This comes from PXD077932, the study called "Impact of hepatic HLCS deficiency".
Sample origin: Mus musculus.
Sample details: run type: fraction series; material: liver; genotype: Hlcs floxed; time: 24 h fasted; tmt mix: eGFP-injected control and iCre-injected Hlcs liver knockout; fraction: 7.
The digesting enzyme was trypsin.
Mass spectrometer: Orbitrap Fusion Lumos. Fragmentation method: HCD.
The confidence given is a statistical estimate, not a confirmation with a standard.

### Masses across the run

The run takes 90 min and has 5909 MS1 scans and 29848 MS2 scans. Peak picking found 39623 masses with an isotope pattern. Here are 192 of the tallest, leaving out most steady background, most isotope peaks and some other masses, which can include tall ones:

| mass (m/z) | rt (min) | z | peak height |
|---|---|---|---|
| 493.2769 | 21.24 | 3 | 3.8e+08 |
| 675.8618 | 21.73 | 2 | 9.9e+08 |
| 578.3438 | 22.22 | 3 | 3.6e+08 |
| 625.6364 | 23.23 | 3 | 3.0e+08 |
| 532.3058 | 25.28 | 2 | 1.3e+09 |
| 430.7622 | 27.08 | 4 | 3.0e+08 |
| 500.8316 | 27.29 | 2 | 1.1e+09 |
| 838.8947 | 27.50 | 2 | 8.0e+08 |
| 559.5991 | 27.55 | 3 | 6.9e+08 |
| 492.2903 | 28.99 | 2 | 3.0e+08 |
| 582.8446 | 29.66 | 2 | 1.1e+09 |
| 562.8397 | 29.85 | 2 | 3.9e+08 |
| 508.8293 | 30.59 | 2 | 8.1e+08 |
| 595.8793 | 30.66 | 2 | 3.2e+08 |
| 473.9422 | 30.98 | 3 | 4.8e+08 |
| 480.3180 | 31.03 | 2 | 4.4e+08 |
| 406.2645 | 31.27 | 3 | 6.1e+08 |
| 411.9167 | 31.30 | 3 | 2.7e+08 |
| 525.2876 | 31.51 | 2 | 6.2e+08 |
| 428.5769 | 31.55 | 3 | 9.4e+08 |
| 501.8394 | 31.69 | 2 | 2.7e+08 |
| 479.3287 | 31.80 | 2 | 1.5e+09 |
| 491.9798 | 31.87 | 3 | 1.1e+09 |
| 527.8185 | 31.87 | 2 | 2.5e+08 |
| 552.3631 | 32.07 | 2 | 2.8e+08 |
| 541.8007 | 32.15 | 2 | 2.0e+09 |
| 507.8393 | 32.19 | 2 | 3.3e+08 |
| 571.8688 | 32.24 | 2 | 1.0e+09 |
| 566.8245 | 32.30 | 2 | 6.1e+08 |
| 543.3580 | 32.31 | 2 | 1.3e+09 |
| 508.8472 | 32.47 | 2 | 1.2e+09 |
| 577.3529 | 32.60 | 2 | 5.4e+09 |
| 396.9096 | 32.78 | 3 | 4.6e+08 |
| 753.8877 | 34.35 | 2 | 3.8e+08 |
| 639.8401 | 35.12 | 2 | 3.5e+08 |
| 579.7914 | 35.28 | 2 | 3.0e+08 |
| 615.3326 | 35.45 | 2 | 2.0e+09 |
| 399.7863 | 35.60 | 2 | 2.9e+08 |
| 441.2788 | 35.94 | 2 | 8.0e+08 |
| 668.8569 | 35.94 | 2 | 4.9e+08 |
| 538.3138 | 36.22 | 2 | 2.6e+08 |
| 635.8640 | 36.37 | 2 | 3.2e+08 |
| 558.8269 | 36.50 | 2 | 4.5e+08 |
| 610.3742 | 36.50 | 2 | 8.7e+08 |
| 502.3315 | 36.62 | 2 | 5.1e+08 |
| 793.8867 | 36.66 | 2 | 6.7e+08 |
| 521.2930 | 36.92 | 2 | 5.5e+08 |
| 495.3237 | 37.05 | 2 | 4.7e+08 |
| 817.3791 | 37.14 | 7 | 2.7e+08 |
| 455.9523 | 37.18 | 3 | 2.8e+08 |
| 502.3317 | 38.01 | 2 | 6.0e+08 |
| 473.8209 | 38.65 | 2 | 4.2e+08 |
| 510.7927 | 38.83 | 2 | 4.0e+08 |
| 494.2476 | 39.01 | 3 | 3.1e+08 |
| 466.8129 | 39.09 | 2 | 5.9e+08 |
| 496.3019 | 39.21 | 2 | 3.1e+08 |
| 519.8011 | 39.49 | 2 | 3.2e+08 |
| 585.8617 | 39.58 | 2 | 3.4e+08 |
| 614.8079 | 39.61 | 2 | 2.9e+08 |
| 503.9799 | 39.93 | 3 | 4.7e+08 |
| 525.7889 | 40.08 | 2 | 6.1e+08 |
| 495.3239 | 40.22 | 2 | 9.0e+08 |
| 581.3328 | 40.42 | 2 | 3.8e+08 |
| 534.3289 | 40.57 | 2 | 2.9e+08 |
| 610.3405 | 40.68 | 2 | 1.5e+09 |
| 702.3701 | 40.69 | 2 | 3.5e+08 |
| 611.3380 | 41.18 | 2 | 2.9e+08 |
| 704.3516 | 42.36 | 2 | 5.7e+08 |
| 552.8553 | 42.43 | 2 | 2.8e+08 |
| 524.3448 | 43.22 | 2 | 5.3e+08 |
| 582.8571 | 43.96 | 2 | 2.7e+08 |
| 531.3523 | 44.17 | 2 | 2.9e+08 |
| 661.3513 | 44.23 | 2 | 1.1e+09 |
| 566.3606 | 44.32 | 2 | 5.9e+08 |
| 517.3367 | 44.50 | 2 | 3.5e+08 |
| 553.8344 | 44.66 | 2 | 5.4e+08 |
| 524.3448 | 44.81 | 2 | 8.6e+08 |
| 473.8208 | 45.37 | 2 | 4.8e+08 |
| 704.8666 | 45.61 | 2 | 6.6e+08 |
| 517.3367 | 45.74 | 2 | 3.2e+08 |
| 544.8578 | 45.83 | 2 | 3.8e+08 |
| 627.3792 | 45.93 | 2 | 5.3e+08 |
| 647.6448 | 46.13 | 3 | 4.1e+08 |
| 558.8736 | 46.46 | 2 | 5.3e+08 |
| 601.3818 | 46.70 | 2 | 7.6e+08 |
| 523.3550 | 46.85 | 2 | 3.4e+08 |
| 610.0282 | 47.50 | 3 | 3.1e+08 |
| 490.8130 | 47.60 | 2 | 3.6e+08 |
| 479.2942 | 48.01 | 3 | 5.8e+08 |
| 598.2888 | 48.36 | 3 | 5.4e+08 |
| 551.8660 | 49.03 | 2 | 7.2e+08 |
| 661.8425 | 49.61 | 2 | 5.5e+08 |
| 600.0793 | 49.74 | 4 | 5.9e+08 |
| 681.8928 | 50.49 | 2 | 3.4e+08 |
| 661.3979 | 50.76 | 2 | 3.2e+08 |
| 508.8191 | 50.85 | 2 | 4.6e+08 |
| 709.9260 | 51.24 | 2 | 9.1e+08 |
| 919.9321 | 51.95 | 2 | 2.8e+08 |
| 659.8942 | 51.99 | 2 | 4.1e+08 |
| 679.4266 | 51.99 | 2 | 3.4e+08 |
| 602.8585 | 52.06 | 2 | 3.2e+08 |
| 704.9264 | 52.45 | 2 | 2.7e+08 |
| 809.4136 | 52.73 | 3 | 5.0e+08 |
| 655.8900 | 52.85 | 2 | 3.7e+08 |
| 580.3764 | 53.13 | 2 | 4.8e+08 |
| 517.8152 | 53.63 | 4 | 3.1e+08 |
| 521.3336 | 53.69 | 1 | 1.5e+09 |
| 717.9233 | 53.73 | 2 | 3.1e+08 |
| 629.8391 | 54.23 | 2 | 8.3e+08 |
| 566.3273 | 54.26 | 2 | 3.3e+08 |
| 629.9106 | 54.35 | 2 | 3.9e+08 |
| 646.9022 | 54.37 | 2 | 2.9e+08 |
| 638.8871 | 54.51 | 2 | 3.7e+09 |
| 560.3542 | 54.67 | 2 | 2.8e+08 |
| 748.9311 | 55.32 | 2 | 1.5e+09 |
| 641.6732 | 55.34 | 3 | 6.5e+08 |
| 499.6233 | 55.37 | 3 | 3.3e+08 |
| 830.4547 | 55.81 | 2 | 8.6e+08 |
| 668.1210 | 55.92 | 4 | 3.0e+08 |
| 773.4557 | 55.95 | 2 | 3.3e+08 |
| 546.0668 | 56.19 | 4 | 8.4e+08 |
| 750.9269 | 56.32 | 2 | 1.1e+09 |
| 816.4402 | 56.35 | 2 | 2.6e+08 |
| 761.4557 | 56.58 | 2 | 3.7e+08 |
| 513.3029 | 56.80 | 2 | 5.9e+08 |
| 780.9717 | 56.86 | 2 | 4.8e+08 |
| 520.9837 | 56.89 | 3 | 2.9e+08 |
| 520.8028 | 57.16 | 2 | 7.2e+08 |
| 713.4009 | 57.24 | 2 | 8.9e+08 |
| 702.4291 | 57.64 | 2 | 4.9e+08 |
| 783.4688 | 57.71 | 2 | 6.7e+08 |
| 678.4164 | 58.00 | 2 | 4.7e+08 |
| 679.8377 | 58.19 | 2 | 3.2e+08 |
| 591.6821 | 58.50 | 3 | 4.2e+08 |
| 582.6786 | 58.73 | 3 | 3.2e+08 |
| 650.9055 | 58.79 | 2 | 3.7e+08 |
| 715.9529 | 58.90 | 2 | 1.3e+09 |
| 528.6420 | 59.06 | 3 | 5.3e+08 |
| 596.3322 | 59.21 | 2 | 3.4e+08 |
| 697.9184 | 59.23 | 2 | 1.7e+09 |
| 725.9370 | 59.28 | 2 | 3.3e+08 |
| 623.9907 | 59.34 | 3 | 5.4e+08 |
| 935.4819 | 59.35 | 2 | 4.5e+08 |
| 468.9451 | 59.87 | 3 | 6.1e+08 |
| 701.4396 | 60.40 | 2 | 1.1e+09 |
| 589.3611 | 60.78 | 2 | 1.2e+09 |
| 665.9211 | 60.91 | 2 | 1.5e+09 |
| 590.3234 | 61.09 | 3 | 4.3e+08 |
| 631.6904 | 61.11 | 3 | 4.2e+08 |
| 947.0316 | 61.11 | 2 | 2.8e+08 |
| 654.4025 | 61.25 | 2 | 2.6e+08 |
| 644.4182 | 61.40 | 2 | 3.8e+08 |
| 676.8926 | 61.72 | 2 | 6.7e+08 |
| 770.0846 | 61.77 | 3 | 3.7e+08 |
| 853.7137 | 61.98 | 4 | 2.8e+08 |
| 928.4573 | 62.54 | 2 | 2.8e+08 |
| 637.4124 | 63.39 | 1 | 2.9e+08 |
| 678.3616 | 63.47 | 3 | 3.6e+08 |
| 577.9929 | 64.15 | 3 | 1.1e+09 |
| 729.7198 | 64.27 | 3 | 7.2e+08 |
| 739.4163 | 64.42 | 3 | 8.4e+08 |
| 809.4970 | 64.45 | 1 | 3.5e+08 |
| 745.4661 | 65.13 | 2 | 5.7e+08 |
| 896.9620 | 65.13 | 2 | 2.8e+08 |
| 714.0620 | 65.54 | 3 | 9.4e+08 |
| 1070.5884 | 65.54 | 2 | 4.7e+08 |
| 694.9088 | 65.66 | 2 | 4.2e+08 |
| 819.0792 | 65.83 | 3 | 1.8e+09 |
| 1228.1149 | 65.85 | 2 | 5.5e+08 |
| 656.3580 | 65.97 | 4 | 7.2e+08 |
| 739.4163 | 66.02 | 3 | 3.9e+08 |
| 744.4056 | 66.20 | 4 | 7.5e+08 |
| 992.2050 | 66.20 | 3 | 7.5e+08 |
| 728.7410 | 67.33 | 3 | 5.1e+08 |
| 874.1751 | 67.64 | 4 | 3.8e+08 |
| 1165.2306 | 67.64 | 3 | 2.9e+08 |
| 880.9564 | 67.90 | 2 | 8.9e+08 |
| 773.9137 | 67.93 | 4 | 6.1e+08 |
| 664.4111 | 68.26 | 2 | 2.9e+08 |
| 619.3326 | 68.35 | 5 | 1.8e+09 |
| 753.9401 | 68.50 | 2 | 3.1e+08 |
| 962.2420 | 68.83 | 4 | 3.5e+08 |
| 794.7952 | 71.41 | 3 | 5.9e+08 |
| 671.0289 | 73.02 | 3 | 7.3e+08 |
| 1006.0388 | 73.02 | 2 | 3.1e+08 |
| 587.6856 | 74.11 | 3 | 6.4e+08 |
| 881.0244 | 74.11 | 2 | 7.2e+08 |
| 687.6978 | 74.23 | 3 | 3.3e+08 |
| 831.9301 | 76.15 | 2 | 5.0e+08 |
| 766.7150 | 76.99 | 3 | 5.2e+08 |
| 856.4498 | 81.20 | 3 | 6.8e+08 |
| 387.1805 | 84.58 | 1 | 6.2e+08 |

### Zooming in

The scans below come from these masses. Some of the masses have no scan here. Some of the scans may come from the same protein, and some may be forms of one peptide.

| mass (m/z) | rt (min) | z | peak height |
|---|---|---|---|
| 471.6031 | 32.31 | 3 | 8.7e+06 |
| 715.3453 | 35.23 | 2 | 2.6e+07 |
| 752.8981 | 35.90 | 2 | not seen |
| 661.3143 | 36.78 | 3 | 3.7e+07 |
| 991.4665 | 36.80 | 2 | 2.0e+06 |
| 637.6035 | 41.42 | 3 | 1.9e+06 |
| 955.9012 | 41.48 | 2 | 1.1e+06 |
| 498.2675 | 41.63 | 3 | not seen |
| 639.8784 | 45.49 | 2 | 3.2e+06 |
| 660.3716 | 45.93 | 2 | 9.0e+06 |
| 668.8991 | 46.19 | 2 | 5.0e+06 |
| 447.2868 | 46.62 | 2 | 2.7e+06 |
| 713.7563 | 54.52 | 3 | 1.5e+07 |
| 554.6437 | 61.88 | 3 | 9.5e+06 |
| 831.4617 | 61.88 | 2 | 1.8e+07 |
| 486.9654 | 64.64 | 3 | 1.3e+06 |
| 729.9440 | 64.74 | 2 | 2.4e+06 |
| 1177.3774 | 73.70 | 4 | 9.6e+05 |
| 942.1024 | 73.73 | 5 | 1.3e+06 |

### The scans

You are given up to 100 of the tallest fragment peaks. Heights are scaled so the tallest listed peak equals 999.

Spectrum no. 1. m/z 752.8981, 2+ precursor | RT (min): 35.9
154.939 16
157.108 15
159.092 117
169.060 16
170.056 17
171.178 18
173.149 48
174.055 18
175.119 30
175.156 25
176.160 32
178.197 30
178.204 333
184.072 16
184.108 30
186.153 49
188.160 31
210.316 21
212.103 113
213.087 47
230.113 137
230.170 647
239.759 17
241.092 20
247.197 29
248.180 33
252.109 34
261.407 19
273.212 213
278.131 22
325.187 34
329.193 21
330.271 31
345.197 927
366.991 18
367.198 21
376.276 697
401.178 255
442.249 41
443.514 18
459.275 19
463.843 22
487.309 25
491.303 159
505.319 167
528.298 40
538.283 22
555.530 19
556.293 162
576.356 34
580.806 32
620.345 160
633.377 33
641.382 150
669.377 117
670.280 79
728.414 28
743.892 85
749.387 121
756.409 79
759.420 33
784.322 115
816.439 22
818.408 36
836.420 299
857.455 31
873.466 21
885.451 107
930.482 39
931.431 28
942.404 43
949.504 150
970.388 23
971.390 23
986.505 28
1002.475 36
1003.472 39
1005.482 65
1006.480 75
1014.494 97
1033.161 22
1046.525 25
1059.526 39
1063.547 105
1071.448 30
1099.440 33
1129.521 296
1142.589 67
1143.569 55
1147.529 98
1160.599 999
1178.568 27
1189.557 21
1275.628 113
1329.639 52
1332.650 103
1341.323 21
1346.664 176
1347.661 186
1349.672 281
Interpreted peaks: y1 376.28, y2 491.30, y3 620.35, y4 749.39, y5 836.42, y6 949.50, y7 1063.55, y8 1160.60, y8++ 580.81, b1 345.20, b2 442.25, b3 556.29, b4 669.38, b5 756.41, b6 885.45, b7 1014.49, b8 1129.52, y5-H2O 818.41, y7-NH3 1046.53, y8-H2O 1142.59, y8-NH3 1143.57, b3-H2O 538.28, a3 528.30, a4 641.38, a5 728.41, a6 857.46, a7 986.51, prec-H2O++ 743.89, PN-CO internal 184.11, PN internal 212.10, PNL internal 325.19, tag ion 230.17
Best hit: (+229.16)-DPNLSEEDK(+229.16)
Match confidence: very high

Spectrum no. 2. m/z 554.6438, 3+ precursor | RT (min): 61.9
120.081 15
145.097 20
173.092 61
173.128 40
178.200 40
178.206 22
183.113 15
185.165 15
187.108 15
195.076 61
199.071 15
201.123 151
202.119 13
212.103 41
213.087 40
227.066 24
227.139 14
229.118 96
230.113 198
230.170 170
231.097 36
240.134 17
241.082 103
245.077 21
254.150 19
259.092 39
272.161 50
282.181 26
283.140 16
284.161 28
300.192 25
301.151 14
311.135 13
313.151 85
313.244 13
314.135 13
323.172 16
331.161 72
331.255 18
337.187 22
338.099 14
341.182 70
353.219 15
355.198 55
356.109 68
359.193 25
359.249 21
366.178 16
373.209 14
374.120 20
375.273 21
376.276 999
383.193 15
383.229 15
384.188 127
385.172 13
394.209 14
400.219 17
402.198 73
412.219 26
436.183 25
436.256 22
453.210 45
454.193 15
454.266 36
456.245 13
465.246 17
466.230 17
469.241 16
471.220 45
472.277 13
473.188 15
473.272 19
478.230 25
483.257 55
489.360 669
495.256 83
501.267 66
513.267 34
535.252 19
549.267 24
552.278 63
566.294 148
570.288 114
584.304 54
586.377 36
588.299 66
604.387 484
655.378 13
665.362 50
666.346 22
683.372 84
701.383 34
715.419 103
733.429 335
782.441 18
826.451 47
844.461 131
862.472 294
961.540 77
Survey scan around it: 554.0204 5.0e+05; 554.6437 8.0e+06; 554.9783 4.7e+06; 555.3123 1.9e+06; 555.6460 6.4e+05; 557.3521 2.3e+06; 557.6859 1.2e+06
Interpreted peaks: y1 376.28, y2 489.36, y3 604.39, y4 733.43, y5 862.47, y6 961.54, b2 230.11, b3 331.16, b4 402.20, b5 501.27, b6 588.30, b7 701.38, y1-NH3 359.25, y3-H2O 586.38, y4-H2O 715.42, y5-H2O 844.46, b2-H2O 212.10, b2-NH3 213.09, b3-H2O 313.15, b3-NH3 314.14, b4-H2O 384.19, b4-NH3 385.17, b5-H2O 483.26, b6-H2O 570.29, b7-H2O 683.37, b8-H2O 782.44, a2 202.12, a5 473.27, TA-CO internal 145.10, TA internal 173.09, SI-CO internal 173.13, SI-H2O internal 183.11, VS internal 187.11, SI internal 201.12, ED-H2O internal 227.07, VE internal 229.12, EE-CO internal 231.10, EE-H2O internal 241.08, ED internal 245.08, TAV-H2O internal 254.15, EE internal 259.09, TAV internal 272.16, VSI-H2O internal 282.18, QTA-H2O internal 283.14, VSI internal 300.19, QTA internal 301.15, EED-H2O internal 356.11, TAVS internal 359.19, EED internal 374.12, QTAV internal 400.22, VEED internal 473.19, tag ion 230.17
Best hit: TQTAVSIVEEDLK(+229.16)
Match confidence: very high

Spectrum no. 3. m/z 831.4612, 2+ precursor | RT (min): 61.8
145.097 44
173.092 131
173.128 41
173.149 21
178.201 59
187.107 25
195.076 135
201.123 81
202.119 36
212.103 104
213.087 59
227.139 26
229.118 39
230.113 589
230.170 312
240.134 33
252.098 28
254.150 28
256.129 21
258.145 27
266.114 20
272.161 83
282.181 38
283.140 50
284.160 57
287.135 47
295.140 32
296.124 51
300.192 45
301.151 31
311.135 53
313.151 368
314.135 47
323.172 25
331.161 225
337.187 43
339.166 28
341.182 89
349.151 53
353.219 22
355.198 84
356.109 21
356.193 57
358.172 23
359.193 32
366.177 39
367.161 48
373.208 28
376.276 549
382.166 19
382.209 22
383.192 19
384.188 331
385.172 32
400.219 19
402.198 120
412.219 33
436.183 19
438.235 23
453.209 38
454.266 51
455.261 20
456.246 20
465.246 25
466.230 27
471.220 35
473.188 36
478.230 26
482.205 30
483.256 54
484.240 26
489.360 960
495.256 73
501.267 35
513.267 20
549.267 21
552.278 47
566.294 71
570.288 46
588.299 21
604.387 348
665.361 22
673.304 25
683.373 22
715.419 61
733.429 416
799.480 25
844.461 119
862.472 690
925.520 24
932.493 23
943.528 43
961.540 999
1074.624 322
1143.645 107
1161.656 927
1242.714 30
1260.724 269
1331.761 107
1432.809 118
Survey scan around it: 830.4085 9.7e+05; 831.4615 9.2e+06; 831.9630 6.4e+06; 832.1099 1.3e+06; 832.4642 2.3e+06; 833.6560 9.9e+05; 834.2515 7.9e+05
Same neutral mass as scan 2, at another charge and at about the same time. Shared peaks include that scan's b5, b6, y1, y2, y3, y4, y5 and y6.
Interpreted peaks: y1 376.28, y2 489.36, y3 604.39, y4 733.43, y5 862.47, y6 961.54, y7 1074.62, y8 1161.66, y9 1260.72, y10 1331.76, y11 1432.81, b2 230.11, b3 331.16, b4 402.20, b5 501.27, b6 588.30, y4-H2O 715.42, y5-H2O 844.46, y6-H2O 943.53, y8-H2O 1143.65, y9-H2O 1242.71, b2-H2O 212.10, b2-NH3 213.09, b3-H2O 313.15, b3-NH3 314.14, b4-H2O 384.19, b4-NH3 385.17, b5-H2O 483.26, b5-NH3 484.24, b6-H2O 570.29, b7-H2O 683.37, a2 202.12, TA-CO internal 145.10, TA internal 173.09, SI-CO internal 173.13, VS internal 187.11, SI internal 201.12, VE internal 229.12, AVS-H2O internal 240.13, TAV-H2O internal 254.15, AVS internal 258.15, TAV internal 272.16, VSI-H2O internal 282.18, QTA-H2O internal 283.14, VSI internal 300.19, QTA internal 301.15, TAVS internal 359.19, QTAV internal 400.22, VEED internal 473.19, tag ion 230.17
Best hit: TQTAVSIVEEDLK(+229.16)
Match confidence: very high

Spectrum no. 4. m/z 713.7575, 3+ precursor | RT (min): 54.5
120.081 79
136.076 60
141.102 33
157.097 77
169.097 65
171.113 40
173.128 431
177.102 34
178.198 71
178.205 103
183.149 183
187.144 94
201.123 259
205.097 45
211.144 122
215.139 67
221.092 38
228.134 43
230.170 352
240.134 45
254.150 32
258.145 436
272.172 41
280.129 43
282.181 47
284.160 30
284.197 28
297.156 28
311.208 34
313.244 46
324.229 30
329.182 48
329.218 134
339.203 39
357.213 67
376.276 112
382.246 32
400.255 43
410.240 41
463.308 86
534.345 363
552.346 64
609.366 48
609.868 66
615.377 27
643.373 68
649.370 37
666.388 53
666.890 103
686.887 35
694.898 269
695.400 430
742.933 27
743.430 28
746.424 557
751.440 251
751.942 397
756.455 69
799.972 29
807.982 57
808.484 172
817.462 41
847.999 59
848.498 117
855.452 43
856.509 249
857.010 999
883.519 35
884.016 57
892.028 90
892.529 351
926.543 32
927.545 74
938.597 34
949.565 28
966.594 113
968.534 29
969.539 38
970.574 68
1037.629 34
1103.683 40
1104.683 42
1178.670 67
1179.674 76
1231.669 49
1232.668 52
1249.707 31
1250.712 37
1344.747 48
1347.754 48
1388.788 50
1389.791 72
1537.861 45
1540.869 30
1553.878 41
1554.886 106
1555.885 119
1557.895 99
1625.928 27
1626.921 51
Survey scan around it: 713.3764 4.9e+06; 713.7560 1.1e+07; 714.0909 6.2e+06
Interpreted peaks: y1 376.28, y2 463.31, y3 534.35, y4 649.37, y5 746.42, y6 1103.68, y6++ 552.35, y7++ 609.37, y8++ 666.39, y9 1388.79, y9++ 694.90, y10++ 751.44, y11++ 807.98, y12++ 856.51, y13++ 892.03, b2 201.12, b3 258.15, b4 357.21, y10-NH3++ 742.93, y12-NH3++ 848.00, y13-NH3++ 883.52, b3-H2O 240.13, b4-H2O 339.20, b5-H2O 410.24, a2 173.13, a4 329.22, GVA internal 228.13, APL internal 282.18, LLG internal 284.20, PLL internal 324.23, GNNK(+229.16) internal 643.37, tag ion 230.17, y7++ M+1 609.87, y9++ M+1 695.40, y10-NH3++ M+1 743.43, y10++ M+1 751.94, y12-NH3++ M+1 848.50, y13-NH3++ M+1 884.02, y6 M+1 1104.68, y9 M+1 1389.79
Best hit: SLGVAPLLGNNK(+229.16)PDASK(+229.16)
Match confidence: very high

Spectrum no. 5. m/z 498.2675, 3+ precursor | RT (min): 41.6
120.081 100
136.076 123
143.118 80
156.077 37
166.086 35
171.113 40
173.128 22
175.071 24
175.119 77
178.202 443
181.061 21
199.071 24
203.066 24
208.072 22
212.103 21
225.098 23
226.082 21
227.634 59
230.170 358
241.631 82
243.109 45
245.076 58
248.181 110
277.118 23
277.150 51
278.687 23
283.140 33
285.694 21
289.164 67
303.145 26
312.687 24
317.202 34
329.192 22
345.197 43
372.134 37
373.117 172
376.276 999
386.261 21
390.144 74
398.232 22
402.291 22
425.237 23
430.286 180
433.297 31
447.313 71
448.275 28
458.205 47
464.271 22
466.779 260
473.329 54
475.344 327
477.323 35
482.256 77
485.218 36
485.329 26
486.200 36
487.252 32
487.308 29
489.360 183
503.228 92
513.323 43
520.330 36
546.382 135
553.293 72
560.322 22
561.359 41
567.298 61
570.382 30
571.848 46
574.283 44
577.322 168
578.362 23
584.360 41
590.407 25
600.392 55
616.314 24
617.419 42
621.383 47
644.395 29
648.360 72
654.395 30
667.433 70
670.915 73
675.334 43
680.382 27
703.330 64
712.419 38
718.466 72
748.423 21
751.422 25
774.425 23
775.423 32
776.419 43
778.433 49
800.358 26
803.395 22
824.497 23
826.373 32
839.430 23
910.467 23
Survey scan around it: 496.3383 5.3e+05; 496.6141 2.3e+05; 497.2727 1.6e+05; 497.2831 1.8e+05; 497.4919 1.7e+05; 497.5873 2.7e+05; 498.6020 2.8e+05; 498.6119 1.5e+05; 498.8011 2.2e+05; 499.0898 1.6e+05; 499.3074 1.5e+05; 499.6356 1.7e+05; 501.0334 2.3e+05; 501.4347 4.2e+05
Interpreted peaks: y1 376.28, y2 475.34, y3 546.38, b2 243.11, b3 390.14, b4 503.23, b5 616.31, b2-H2O 225.10, b2-NH3 226.08, b3-H2O 372.13, b3-NH3 373.12, b4-H2O 485.22, b4-NH3 486.20, b7-H2O 800.36, tag ion 230.17
Best hit: QNM(+15.99)ILSDEAVK(+229.16)
Match confidence: very high

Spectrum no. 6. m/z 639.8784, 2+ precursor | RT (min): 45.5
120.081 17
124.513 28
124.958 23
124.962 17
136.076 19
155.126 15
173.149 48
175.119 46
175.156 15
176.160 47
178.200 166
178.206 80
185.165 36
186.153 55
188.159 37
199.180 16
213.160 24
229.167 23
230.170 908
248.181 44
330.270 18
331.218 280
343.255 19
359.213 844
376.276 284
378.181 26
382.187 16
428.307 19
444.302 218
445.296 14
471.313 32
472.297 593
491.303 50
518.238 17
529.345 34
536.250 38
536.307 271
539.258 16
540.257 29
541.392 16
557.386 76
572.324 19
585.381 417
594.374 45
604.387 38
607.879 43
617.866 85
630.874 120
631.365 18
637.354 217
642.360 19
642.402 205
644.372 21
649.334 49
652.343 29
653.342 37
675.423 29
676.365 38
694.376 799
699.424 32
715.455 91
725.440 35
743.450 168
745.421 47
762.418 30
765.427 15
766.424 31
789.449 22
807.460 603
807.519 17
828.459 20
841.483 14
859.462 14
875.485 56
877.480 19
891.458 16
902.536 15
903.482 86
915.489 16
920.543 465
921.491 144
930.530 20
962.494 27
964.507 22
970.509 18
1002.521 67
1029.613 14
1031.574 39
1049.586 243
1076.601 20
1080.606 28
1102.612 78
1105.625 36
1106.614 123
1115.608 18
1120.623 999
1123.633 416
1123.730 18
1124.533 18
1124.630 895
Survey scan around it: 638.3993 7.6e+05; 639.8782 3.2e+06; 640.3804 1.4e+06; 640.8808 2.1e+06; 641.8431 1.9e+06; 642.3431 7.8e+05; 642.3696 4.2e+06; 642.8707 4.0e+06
Interpreted peaks: y1 376.28, y2 536.31, y3 637.35, y4 694.38, y5 807.46, y6 920.54, b1 359.21, b2 472.30, b3 585.38, b4 642.40, b5 743.45, b6 903.48, y4-H2O 676.37, y5-H2O 789.45, y6-H2O 902.54, b5-H2O 725.44, a1 331.22, a2 444.30, a3 557.39, a5 715.46, a6 875.49, prec-H2O++ 630.87, prec-NH3++ 631.37, tag ion 230.17
Best hit: (+229.16)-EILGTC(+57.02)K(+229.16)
Match confidence: very high

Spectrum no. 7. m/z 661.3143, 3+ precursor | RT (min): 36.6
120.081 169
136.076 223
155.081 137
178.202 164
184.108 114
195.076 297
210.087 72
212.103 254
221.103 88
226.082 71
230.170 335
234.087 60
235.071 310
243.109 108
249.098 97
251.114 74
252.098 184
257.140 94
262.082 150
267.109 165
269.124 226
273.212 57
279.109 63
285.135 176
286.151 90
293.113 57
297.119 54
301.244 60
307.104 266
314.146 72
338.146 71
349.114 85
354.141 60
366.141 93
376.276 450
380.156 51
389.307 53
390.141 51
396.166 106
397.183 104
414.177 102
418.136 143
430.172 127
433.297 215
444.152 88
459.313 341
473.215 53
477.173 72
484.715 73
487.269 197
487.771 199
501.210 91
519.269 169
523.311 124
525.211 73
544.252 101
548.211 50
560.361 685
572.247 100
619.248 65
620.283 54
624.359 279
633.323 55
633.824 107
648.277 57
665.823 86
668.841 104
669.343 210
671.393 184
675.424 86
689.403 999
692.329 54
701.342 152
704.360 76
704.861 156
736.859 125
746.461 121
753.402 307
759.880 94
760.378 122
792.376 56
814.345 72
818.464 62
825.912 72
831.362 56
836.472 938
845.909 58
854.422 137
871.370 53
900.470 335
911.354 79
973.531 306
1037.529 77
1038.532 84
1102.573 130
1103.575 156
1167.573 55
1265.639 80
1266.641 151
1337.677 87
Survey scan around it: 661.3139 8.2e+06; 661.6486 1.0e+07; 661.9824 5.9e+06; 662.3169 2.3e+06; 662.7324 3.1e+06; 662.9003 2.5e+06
Interpreted peaks: y1 376.28, y2 523.31, y3 624.36, y4 753.40, y5 900.47, y6 1037.53, y6++ 519.27, b2 212.10, b3 269.12, y2-CH4SO 459.31, y3-CH4SO 560.36, y4-CH4SO 689.40, y5-CH4SO 836.47, y6-CH4SO 973.53, y6-CH4SO++ 487.27, y7-CH4SO 1102.57, y8-CH4SO 1265.64, y9-NH3++ 692.33, b2-NH3 195.08, b3-H2O 251.11, b3-NH3 252.10, b4-NH3 366.14, a2 184.11, NQA internal 314.15, EHF-H2O internal 396.17, PGNQ internal 397.18, EHF internal 414.18, YEH internal 430.17, AYEH internal 501.21, imm F 120.08, imm Y 136.08, tag ion 230.17, y6-CH4SO++ M+1 487.77, y6 M+1 1038.53, y7-CH4SO M+1 1103.58
Best hit: NPGNQAAYEHFETM(+15.99)K(+229.16)
Match confidence: very high

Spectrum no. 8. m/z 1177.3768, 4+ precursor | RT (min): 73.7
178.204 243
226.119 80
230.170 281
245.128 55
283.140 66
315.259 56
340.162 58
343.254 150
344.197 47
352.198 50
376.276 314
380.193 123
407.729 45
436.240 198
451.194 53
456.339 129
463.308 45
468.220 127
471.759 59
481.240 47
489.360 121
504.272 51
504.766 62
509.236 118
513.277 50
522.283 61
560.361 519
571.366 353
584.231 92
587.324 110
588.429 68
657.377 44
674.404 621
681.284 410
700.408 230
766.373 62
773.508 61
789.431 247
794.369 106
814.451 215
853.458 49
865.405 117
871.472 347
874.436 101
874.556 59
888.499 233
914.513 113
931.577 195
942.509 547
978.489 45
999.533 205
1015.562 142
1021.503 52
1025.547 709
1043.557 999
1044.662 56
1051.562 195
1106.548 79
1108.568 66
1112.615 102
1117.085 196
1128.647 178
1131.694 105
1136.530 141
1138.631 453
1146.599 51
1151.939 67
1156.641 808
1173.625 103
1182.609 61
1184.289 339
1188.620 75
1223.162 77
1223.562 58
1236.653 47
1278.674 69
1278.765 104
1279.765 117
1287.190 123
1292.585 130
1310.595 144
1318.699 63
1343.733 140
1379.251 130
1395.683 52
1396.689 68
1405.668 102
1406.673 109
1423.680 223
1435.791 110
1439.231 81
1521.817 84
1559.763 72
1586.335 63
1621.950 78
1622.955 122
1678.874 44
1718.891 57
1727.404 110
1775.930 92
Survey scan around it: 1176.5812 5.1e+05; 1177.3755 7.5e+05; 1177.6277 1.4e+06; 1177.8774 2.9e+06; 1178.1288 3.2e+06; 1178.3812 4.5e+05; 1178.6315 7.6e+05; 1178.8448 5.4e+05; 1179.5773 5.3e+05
Interpreted peaks: y1 376.28, y2 463.31, y3 560.36, y4 674.40, y5 789.43, y6 888.50, y7 1051.56, y8 1188.62, y17++ 1117.09, y18++ 1173.63, y19++ 1223.16, y20++ 1287.19, y21++ 1343.73, y22++ 1379.25, y23++ 1435.79, y25++ 1521.82, y26++ 1586.34, y28++ 1678.87, y29++ 1727.40, y29+++ 1151.94, y30++ 1775.93, y30+++ 1184.29, b1 343.25, b2 456.34, b3 571.37, b4 700.41, b5 814.45, b6 871.47, b7 942.51, b8 1043.56, b9 1156.64, y4-NH3 657.38, y6-NH3++ 436.24, y17-NH3++ 1108.57, y20-NH3++ 1278.67, y29-NH3++ 1718.89, b6-H2O 853.46, b8-H2O 1025.55, b9-H2O 1138.63, a1 315.26, a7 914.51, a8 1015.56, a9 1128.65, PF internal 245.13, PGQ internal 283.14, PPGQ internal 380.19, PPGQE internal 509.24, PGQEGD internal 584.23, tag ion 230.17
Best hit: (+229.16)-ILDENGATLPPGQEGDIALQVLPERPFGLFTHYVDNPSK(+229.16)
Match confidence: very high

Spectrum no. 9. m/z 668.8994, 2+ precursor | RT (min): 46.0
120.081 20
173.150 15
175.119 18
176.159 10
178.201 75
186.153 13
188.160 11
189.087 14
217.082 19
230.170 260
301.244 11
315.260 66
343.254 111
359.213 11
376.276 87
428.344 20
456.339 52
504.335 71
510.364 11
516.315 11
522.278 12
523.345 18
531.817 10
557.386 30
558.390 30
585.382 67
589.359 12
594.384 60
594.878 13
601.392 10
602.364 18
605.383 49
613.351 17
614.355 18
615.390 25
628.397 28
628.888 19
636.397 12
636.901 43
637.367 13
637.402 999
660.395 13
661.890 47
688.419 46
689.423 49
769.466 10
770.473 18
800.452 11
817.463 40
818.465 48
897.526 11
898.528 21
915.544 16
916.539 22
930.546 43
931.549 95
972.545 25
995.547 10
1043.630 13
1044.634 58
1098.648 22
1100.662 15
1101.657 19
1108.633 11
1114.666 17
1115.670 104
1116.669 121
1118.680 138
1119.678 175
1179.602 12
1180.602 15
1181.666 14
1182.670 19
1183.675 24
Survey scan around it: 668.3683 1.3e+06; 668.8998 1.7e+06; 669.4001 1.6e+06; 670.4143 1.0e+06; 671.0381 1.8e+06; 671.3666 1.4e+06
Interpreted peaks: y1 376.28, y2 504.34, y3 605.38, b1 343.25, b2 456.34, b3 585.38, y4-CH4SO 688.42, y5-CH4SO 817.46, y6-CH4SO 930.55, b5-CH4SO 769.47, b6-CH4SO 897.53, a1 315.26, a2 428.34, a3 557.39, prec-CH4SO++ 636.90, tag ion 230.17
Best hit: (+229.16)-LLEM(+15.99)TQK(+229.16)
Match confidence: very high

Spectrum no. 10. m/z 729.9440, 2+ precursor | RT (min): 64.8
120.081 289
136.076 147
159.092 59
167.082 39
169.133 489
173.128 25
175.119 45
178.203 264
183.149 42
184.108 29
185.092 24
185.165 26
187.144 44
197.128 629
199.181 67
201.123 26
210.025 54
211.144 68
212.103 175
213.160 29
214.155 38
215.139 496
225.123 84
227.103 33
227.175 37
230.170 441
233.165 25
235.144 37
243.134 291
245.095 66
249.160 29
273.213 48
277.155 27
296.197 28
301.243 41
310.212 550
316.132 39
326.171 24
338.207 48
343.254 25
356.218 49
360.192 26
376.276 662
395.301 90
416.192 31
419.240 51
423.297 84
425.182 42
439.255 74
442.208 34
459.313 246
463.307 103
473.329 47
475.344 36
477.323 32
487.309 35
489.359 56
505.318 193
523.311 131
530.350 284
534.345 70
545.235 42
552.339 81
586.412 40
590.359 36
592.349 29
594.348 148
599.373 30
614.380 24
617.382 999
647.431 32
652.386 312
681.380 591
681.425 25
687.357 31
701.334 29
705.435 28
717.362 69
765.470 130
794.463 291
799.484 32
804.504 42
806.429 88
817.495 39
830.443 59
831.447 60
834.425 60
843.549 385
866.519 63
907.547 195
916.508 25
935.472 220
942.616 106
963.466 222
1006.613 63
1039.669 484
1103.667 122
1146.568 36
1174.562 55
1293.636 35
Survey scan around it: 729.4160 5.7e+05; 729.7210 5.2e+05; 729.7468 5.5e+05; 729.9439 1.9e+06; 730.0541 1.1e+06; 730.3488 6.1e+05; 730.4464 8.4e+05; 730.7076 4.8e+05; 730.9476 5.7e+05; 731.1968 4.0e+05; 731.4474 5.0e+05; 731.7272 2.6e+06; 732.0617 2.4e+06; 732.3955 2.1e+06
Interpreted peaks: y1 376.28, y2 523.31, y3 594.35, y4 681.38, y5 794.46, y6 907.55, y7 1006.61, y8 1103.67, b2 243.13, b3 356.22, b5 552.34, y2-CH4SO 459.31, y3-CH4SO 530.35, y4-CH4SO 617.38, y6-CH4SO 843.55, y7-CH4SO 942.62, y8-CH4SO 1039.67, b2-H2O 225.12, b3-H2O 338.21, a2 215.14, LPV internal 310.21, LLPV internal 423.30, tag ion 230.17
Best hit: ELLPVLISAM(+15.99)K(+229.16)
Match confidence: very high

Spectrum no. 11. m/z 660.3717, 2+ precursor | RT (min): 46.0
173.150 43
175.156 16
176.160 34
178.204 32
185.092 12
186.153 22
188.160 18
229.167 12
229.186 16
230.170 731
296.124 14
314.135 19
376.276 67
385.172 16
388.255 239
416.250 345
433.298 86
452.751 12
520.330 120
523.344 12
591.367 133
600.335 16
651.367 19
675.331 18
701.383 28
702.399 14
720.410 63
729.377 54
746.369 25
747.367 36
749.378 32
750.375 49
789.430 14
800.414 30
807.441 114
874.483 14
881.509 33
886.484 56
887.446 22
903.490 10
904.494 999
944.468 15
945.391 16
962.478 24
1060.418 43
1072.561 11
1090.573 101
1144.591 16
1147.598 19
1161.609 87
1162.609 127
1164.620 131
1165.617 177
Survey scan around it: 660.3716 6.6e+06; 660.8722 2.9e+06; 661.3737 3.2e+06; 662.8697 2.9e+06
Interpreted peaks: y1 376.28, y2 433.30, y3 520.33, y4 591.37, y5 720.41, y6 807.44, y7 904.49, y7++ 452.75, b1 416.25, b3 600.34, b4 729.38, b5 800.41, b6 887.45, b7 944.47, y5-H2O 702.40, y6-H2O 789.43, y7-H2O 886.48, a1 388.26, a4 701.38, prec-H2O++ 651.37, PS internal 185.09, PSE-H2O internal 296.12, PSE internal 314.14, PSEA internal 385.17, tag ion 230.17
Best hit: (+229.16)-WPSEASGK(+229.16)
Match confidence: very high

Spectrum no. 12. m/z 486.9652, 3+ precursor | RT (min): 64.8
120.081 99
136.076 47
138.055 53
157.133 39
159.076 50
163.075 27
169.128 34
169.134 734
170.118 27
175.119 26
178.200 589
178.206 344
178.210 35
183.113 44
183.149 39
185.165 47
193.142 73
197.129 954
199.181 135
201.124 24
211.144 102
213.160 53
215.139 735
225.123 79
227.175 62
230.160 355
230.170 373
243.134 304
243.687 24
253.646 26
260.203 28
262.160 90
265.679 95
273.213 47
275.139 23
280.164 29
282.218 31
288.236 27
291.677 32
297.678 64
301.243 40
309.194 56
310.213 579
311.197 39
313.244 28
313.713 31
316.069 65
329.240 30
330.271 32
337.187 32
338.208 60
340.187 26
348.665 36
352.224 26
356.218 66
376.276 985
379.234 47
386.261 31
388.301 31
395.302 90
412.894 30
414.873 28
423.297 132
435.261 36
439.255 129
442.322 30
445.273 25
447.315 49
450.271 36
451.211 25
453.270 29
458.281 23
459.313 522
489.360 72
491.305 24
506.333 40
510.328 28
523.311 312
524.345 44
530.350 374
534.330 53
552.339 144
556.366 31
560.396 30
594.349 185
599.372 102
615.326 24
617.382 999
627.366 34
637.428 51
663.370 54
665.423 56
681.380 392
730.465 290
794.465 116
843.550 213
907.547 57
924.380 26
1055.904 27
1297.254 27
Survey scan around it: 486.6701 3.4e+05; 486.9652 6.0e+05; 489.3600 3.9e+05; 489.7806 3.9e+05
The same neutral mass as scan 10, in a different charge state and at about the same time. Recurring here: scan 10's b3, b5, y1, y2, y3, y4, y5 and y6.
Interpreted peaks: y1 376.28, y2 523.31, y2++ 262.16, y3 594.35, y3++ 297.68, y4 681.38, y5 794.47, y6 907.55, b2 243.13, b3 356.22, b4 453.27, b5 552.34, b6 665.42, y2-CH4SO 459.31, y2-CH4SO++ 230.16, y2-NH3++ 253.65, y3-CH4SO 530.35, y3-CH4SO++ 265.68, y4-CH4SO 617.38, y4-H2O 663.37, y5-CH4SO 730.47, y6-CH4SO 843.55, y6-H2O++ 445.27, b2-H2O 225.12, b3-H2O 338.21, b4-H2O 435.26, b5-H2O 534.33, a2 215.14, a5 524.35, a6 637.43, LPV internal 310.21, LLPV internal 423.30, PVLIS internal 510.33, tag ion 230.17
Best hit: ELLPVLISAM(+15.99)K(+229.16)
Match confidence: very high

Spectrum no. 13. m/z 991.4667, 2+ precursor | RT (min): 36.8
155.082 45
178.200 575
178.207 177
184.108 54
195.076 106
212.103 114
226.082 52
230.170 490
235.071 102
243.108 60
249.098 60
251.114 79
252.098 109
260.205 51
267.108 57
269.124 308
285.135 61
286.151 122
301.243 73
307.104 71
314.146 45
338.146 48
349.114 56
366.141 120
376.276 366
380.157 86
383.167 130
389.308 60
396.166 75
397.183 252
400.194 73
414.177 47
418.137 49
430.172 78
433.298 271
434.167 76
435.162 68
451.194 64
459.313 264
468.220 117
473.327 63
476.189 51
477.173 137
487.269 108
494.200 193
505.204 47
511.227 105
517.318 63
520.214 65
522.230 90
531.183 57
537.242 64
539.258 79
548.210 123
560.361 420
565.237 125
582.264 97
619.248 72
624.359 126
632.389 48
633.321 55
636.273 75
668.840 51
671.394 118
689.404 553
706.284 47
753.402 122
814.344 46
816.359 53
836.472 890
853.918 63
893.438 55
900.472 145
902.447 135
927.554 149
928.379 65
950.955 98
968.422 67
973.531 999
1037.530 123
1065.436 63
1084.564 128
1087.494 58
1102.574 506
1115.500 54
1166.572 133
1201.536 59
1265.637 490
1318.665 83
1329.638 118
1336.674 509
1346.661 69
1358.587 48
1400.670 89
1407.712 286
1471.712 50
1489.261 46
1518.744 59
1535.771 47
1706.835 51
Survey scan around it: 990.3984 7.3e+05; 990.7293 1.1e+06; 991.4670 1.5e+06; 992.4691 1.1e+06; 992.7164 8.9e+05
The same neutral mass as scan 7, in a different charge state and at about the same time. The peaks in common include scan 7's b2, b3, y1, y3, y4, y5 and y6.
Interpreted peaks: y1 376.28, y3 624.36, y4 753.40, y5 900.47, y6 1037.53, y7 1166.57, y8 1329.64, y9 1400.67, y10 1471.71, b2 212.10, b3 269.12, b4 383.17, b5 511.23, b6 582.26, b8 816.36, b12 1358.59, y2-CH4SO 459.31, y3-CH4SO 560.36, y4-CH4SO 689.40, y5-CH4SO 836.47, y6-CH4SO 973.53, y7-CH4SO 1102.57, y8-CH4SO 1265.64, y9-CH4SO 1336.67, y10-CH4SO 1407.71, y11-CH4SO 1535.77, y13-CH4SO 1706.84, b2-NH3 195.08, b3-H2O 251.11, b3-NH3 252.10, b4-NH3 366.14, b5-NH3 494.20, b6-NH3 565.24, b7-NH3 636.27, b9-NH3 928.38, b10-NH3 1065.44, a2 184.11, NQA internal 314.15, EHF-H2O internal 396.17, PGNQ internal 397.18, EHF internal 414.18, YEH internal 430.17, PGNQA internal 468.22, PGNQAA internal 539.26, tag ion 230.17
Best hit: NPGNQAAYEHFETM(+15.99)K(+229.16)
Match confidence: very high

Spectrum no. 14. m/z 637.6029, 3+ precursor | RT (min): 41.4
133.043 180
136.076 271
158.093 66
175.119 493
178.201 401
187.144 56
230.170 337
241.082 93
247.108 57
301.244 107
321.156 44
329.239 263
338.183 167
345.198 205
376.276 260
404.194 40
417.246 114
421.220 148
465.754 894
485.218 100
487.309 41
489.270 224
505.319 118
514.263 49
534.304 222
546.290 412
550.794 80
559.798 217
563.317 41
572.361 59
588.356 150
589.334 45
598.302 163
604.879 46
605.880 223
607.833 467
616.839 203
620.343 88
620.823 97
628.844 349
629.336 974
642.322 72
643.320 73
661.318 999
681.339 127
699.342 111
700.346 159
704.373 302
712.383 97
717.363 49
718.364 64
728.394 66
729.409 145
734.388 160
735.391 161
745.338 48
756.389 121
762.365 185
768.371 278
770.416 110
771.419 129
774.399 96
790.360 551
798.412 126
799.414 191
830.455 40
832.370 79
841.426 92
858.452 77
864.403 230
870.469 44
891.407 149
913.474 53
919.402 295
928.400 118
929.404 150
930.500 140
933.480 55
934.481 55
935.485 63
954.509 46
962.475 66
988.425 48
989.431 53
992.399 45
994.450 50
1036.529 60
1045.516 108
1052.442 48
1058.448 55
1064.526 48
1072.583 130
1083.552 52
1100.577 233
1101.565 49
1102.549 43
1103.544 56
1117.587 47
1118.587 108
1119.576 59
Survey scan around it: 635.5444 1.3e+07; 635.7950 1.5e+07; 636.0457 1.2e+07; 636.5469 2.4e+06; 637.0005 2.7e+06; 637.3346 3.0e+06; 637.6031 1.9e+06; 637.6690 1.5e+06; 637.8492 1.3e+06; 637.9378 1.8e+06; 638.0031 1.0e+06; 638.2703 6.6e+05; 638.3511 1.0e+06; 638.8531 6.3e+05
Interpreted peaks: y1 175.12, y2 338.18, y3 485.22, y4 598.30, y5 745.34, y6 832.37, y7 992.40, b1 329.24, b2 489.27, b3 546.29, b4 661.32, b5 790.36, b6 919.40, y1-NH3 158.09, y2-NH3 321.16, y3-CH4SO 421.22, y4-CH4SO 534.30, y5-CH4SO 681.34, y6-CH4SO 768.37, y7-CH4SO 928.40, a1 301.24, a5 762.37, a6 891.41, imm C(cam) 133.04, imm Y 136.08, tag ion 230.17
Best hit: (+229.16)-VC(+57.02)GDEEC(+57.02)SM(+15.99)LM(+15.99)YR
Match confidence: very high

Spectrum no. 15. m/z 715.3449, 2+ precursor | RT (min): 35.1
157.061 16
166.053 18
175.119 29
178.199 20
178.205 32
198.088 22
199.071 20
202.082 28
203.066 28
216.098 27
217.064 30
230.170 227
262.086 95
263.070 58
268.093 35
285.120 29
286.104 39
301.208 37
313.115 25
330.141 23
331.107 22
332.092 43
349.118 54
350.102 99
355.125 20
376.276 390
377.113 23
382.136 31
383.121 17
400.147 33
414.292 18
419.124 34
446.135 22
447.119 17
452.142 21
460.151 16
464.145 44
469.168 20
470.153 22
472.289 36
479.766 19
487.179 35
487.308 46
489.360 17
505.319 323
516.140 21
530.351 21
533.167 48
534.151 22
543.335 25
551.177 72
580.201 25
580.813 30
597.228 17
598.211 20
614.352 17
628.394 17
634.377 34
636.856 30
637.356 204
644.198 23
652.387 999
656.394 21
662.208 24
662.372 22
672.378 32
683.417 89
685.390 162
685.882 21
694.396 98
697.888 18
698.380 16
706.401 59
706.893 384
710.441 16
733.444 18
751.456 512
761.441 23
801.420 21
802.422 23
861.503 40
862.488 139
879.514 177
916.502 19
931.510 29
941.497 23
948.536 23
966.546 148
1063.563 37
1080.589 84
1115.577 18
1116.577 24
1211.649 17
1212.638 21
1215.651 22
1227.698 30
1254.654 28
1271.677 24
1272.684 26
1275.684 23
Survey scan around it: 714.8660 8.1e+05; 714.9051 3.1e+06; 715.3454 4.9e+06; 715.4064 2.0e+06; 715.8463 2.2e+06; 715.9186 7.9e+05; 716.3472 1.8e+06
Interpreted peaks: y1 376.28, y2 505.32, y3 652.39, y4 751.46, y5 879.51, y6 966.55, y7 1080.59, b2 203.07, b3 350.10, b4 464.15, b5 551.18, y2-H2O 487.31, y3-H2O 634.38, y4-H2O 733.44, y5-H2O 861.50, y5-NH3 862.49, y6-H2O 948.54, y7-NH3 1063.56, b3-CH4SO 286.10, b3-H2O 332.09, b4-CH4SO 400.15, b4-H2O 446.14, b4-NH3 447.12, b5-CH4SO 487.18, b5-H2O 533.17, b5-NH3 534.15, b6-NH3 662.21, SQ-H2O internal 198.09, NS internal 202.08, SQ internal 216.10, M(+15.99)N internal 262.09, DM(+15.99) internal 263.07, NSQ internal 330.14, M(+15.99)NS-H2O internal 331.11, M(+15.99)NS internal 349.12, DM(+15.99)N internal 377.11, tag ion 230.17
Best hit: SDM(+15.99)NSQVFEK(+229.16)
Match confidence: very high

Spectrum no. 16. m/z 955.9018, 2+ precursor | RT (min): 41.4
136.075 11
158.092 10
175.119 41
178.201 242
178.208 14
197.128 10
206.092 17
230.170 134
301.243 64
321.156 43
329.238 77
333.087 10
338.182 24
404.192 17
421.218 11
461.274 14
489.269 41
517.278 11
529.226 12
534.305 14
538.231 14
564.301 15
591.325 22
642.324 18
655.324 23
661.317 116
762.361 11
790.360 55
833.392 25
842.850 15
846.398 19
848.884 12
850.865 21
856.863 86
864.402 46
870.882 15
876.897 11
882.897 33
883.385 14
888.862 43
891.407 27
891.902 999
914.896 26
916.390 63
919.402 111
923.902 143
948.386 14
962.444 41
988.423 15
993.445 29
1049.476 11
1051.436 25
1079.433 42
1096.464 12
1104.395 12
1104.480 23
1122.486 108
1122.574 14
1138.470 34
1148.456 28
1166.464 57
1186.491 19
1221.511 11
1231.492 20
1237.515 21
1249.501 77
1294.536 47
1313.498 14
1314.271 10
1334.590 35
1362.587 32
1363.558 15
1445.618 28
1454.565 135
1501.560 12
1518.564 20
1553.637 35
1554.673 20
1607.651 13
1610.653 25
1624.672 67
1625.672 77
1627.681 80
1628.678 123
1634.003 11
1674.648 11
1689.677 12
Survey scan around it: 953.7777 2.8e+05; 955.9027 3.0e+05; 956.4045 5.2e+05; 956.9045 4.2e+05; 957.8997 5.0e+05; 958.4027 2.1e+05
The same neutral mass as scan 14, in a different charge state and at about the same time. Shared peaks include scan 14's b1, b2, b4, b5, b6, y1 and y2.
Interpreted peaks: y1 175.12, y2 338.18, b1 329.24, b2 489.27, b4 661.32, b5 790.36, b6 919.40, b7 1079.43, b8 1166.46, b9 1313.50, y1-NH3 158.09, y2-NH3 321.16, y3-CH4SO 421.22, y4-CH4SO 534.31, y9-CH4SO 1186.49, y12-CH4SO 1518.56, b8-H2O 1148.46, b9-CH4SO 1249.50, b10-CH4SO 1362.59, a1 301.24, a2 461.27, a5 762.36, a6 891.41, a7 1051.44, a8 1138.47, prec-CH4SO++ 923.90, imm Y 136.08, tag ion 230.17
Best hit: (+229.16)-VC(+57.02)GDEEC(+57.02)SM(+15.99)LM(+15.99)YR
Match confidence: very high

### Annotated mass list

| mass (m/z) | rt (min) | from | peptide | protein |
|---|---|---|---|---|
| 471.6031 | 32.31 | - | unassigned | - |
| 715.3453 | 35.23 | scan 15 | SDM(+15.99)NSQVFEK(+229.16) | Mia3 |
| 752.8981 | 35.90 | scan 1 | (+229.16)-DPNLSEEDK(+229.16) | Mia3 |
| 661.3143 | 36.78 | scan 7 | NPGNQAAYEHFETM(+15.99)K(+229.16) | Vcl |
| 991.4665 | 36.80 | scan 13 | NPGNQAAYEHFETM(+15.99)K(+229.16) | Vcl |
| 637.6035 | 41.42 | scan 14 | (+229.16)-VC(+57.02)GDEEC(+57.02)SM(+15.99)LM(+15.99)YR | Mia3 |
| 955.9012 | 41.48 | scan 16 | (+229.16)-VC(+57.02)GDEEC(+57.02)SM(+15.99)LM(+15.99)YR | Mia3 |
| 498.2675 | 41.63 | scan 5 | QNM(+15.99)ILSDEAVK(+229.16) | Mia3 |
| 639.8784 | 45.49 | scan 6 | (+229.16)-EILGTC(+57.02)K(+229.16) | Vcl |
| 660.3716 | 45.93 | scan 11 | (+229.16)-WPSEASGK(+229.16) | Mia3 |
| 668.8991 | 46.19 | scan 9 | (+229.16)-LLEM(+15.99)TQK(+229.16) | Mia3 |
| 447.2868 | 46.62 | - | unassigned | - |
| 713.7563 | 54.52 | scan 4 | SLGVAPLLGNNK(+229.16)PDASK(+229.16) | Mia3 |
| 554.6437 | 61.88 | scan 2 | TQTAVSIVEEDLK(+229.16) | Mia3 |
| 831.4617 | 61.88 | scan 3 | TQTAVSIVEEDLK(+229.16) | Mia3 |
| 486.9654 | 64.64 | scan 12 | ELLPVLISAM(+15.99)K(+229.16) | Vcl |
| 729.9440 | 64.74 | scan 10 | ELLPVLISAM(+15.99)K(+229.16) | Vcl |
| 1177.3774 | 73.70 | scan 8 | (+229.16)-ILDENGATLPPGQEGDIALQVLPERPFGLFTHYVDNPSK(+229.16) | Acsm3 |
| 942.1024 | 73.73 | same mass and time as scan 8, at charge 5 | (+229.16)-ILDENGATLPPGQEGDIALQVLPERPFGLFTHYVDNPSK(+229.16) | Acsm3 |

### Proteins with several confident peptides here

- Scans 1, 2, 3, 4, 5, 9, 11, 14, 15 and 16: 8 peptides of Transport and Golgi organization protein 1 homolog (Mia3, Q8BI84). These scans cover residues 37-49, 358-366, 559-575, 732-741, 1281-1291, 1487-1499, 1653-1659 and 1743-1750 of its 1930 residues.
- Scans 6, 7, 10, 12 and 13: 3 peptides of Vinculin (Vcl, Q64727). These scans cover residues 200-210, 320-326 and 685-699 of its 1066 residues.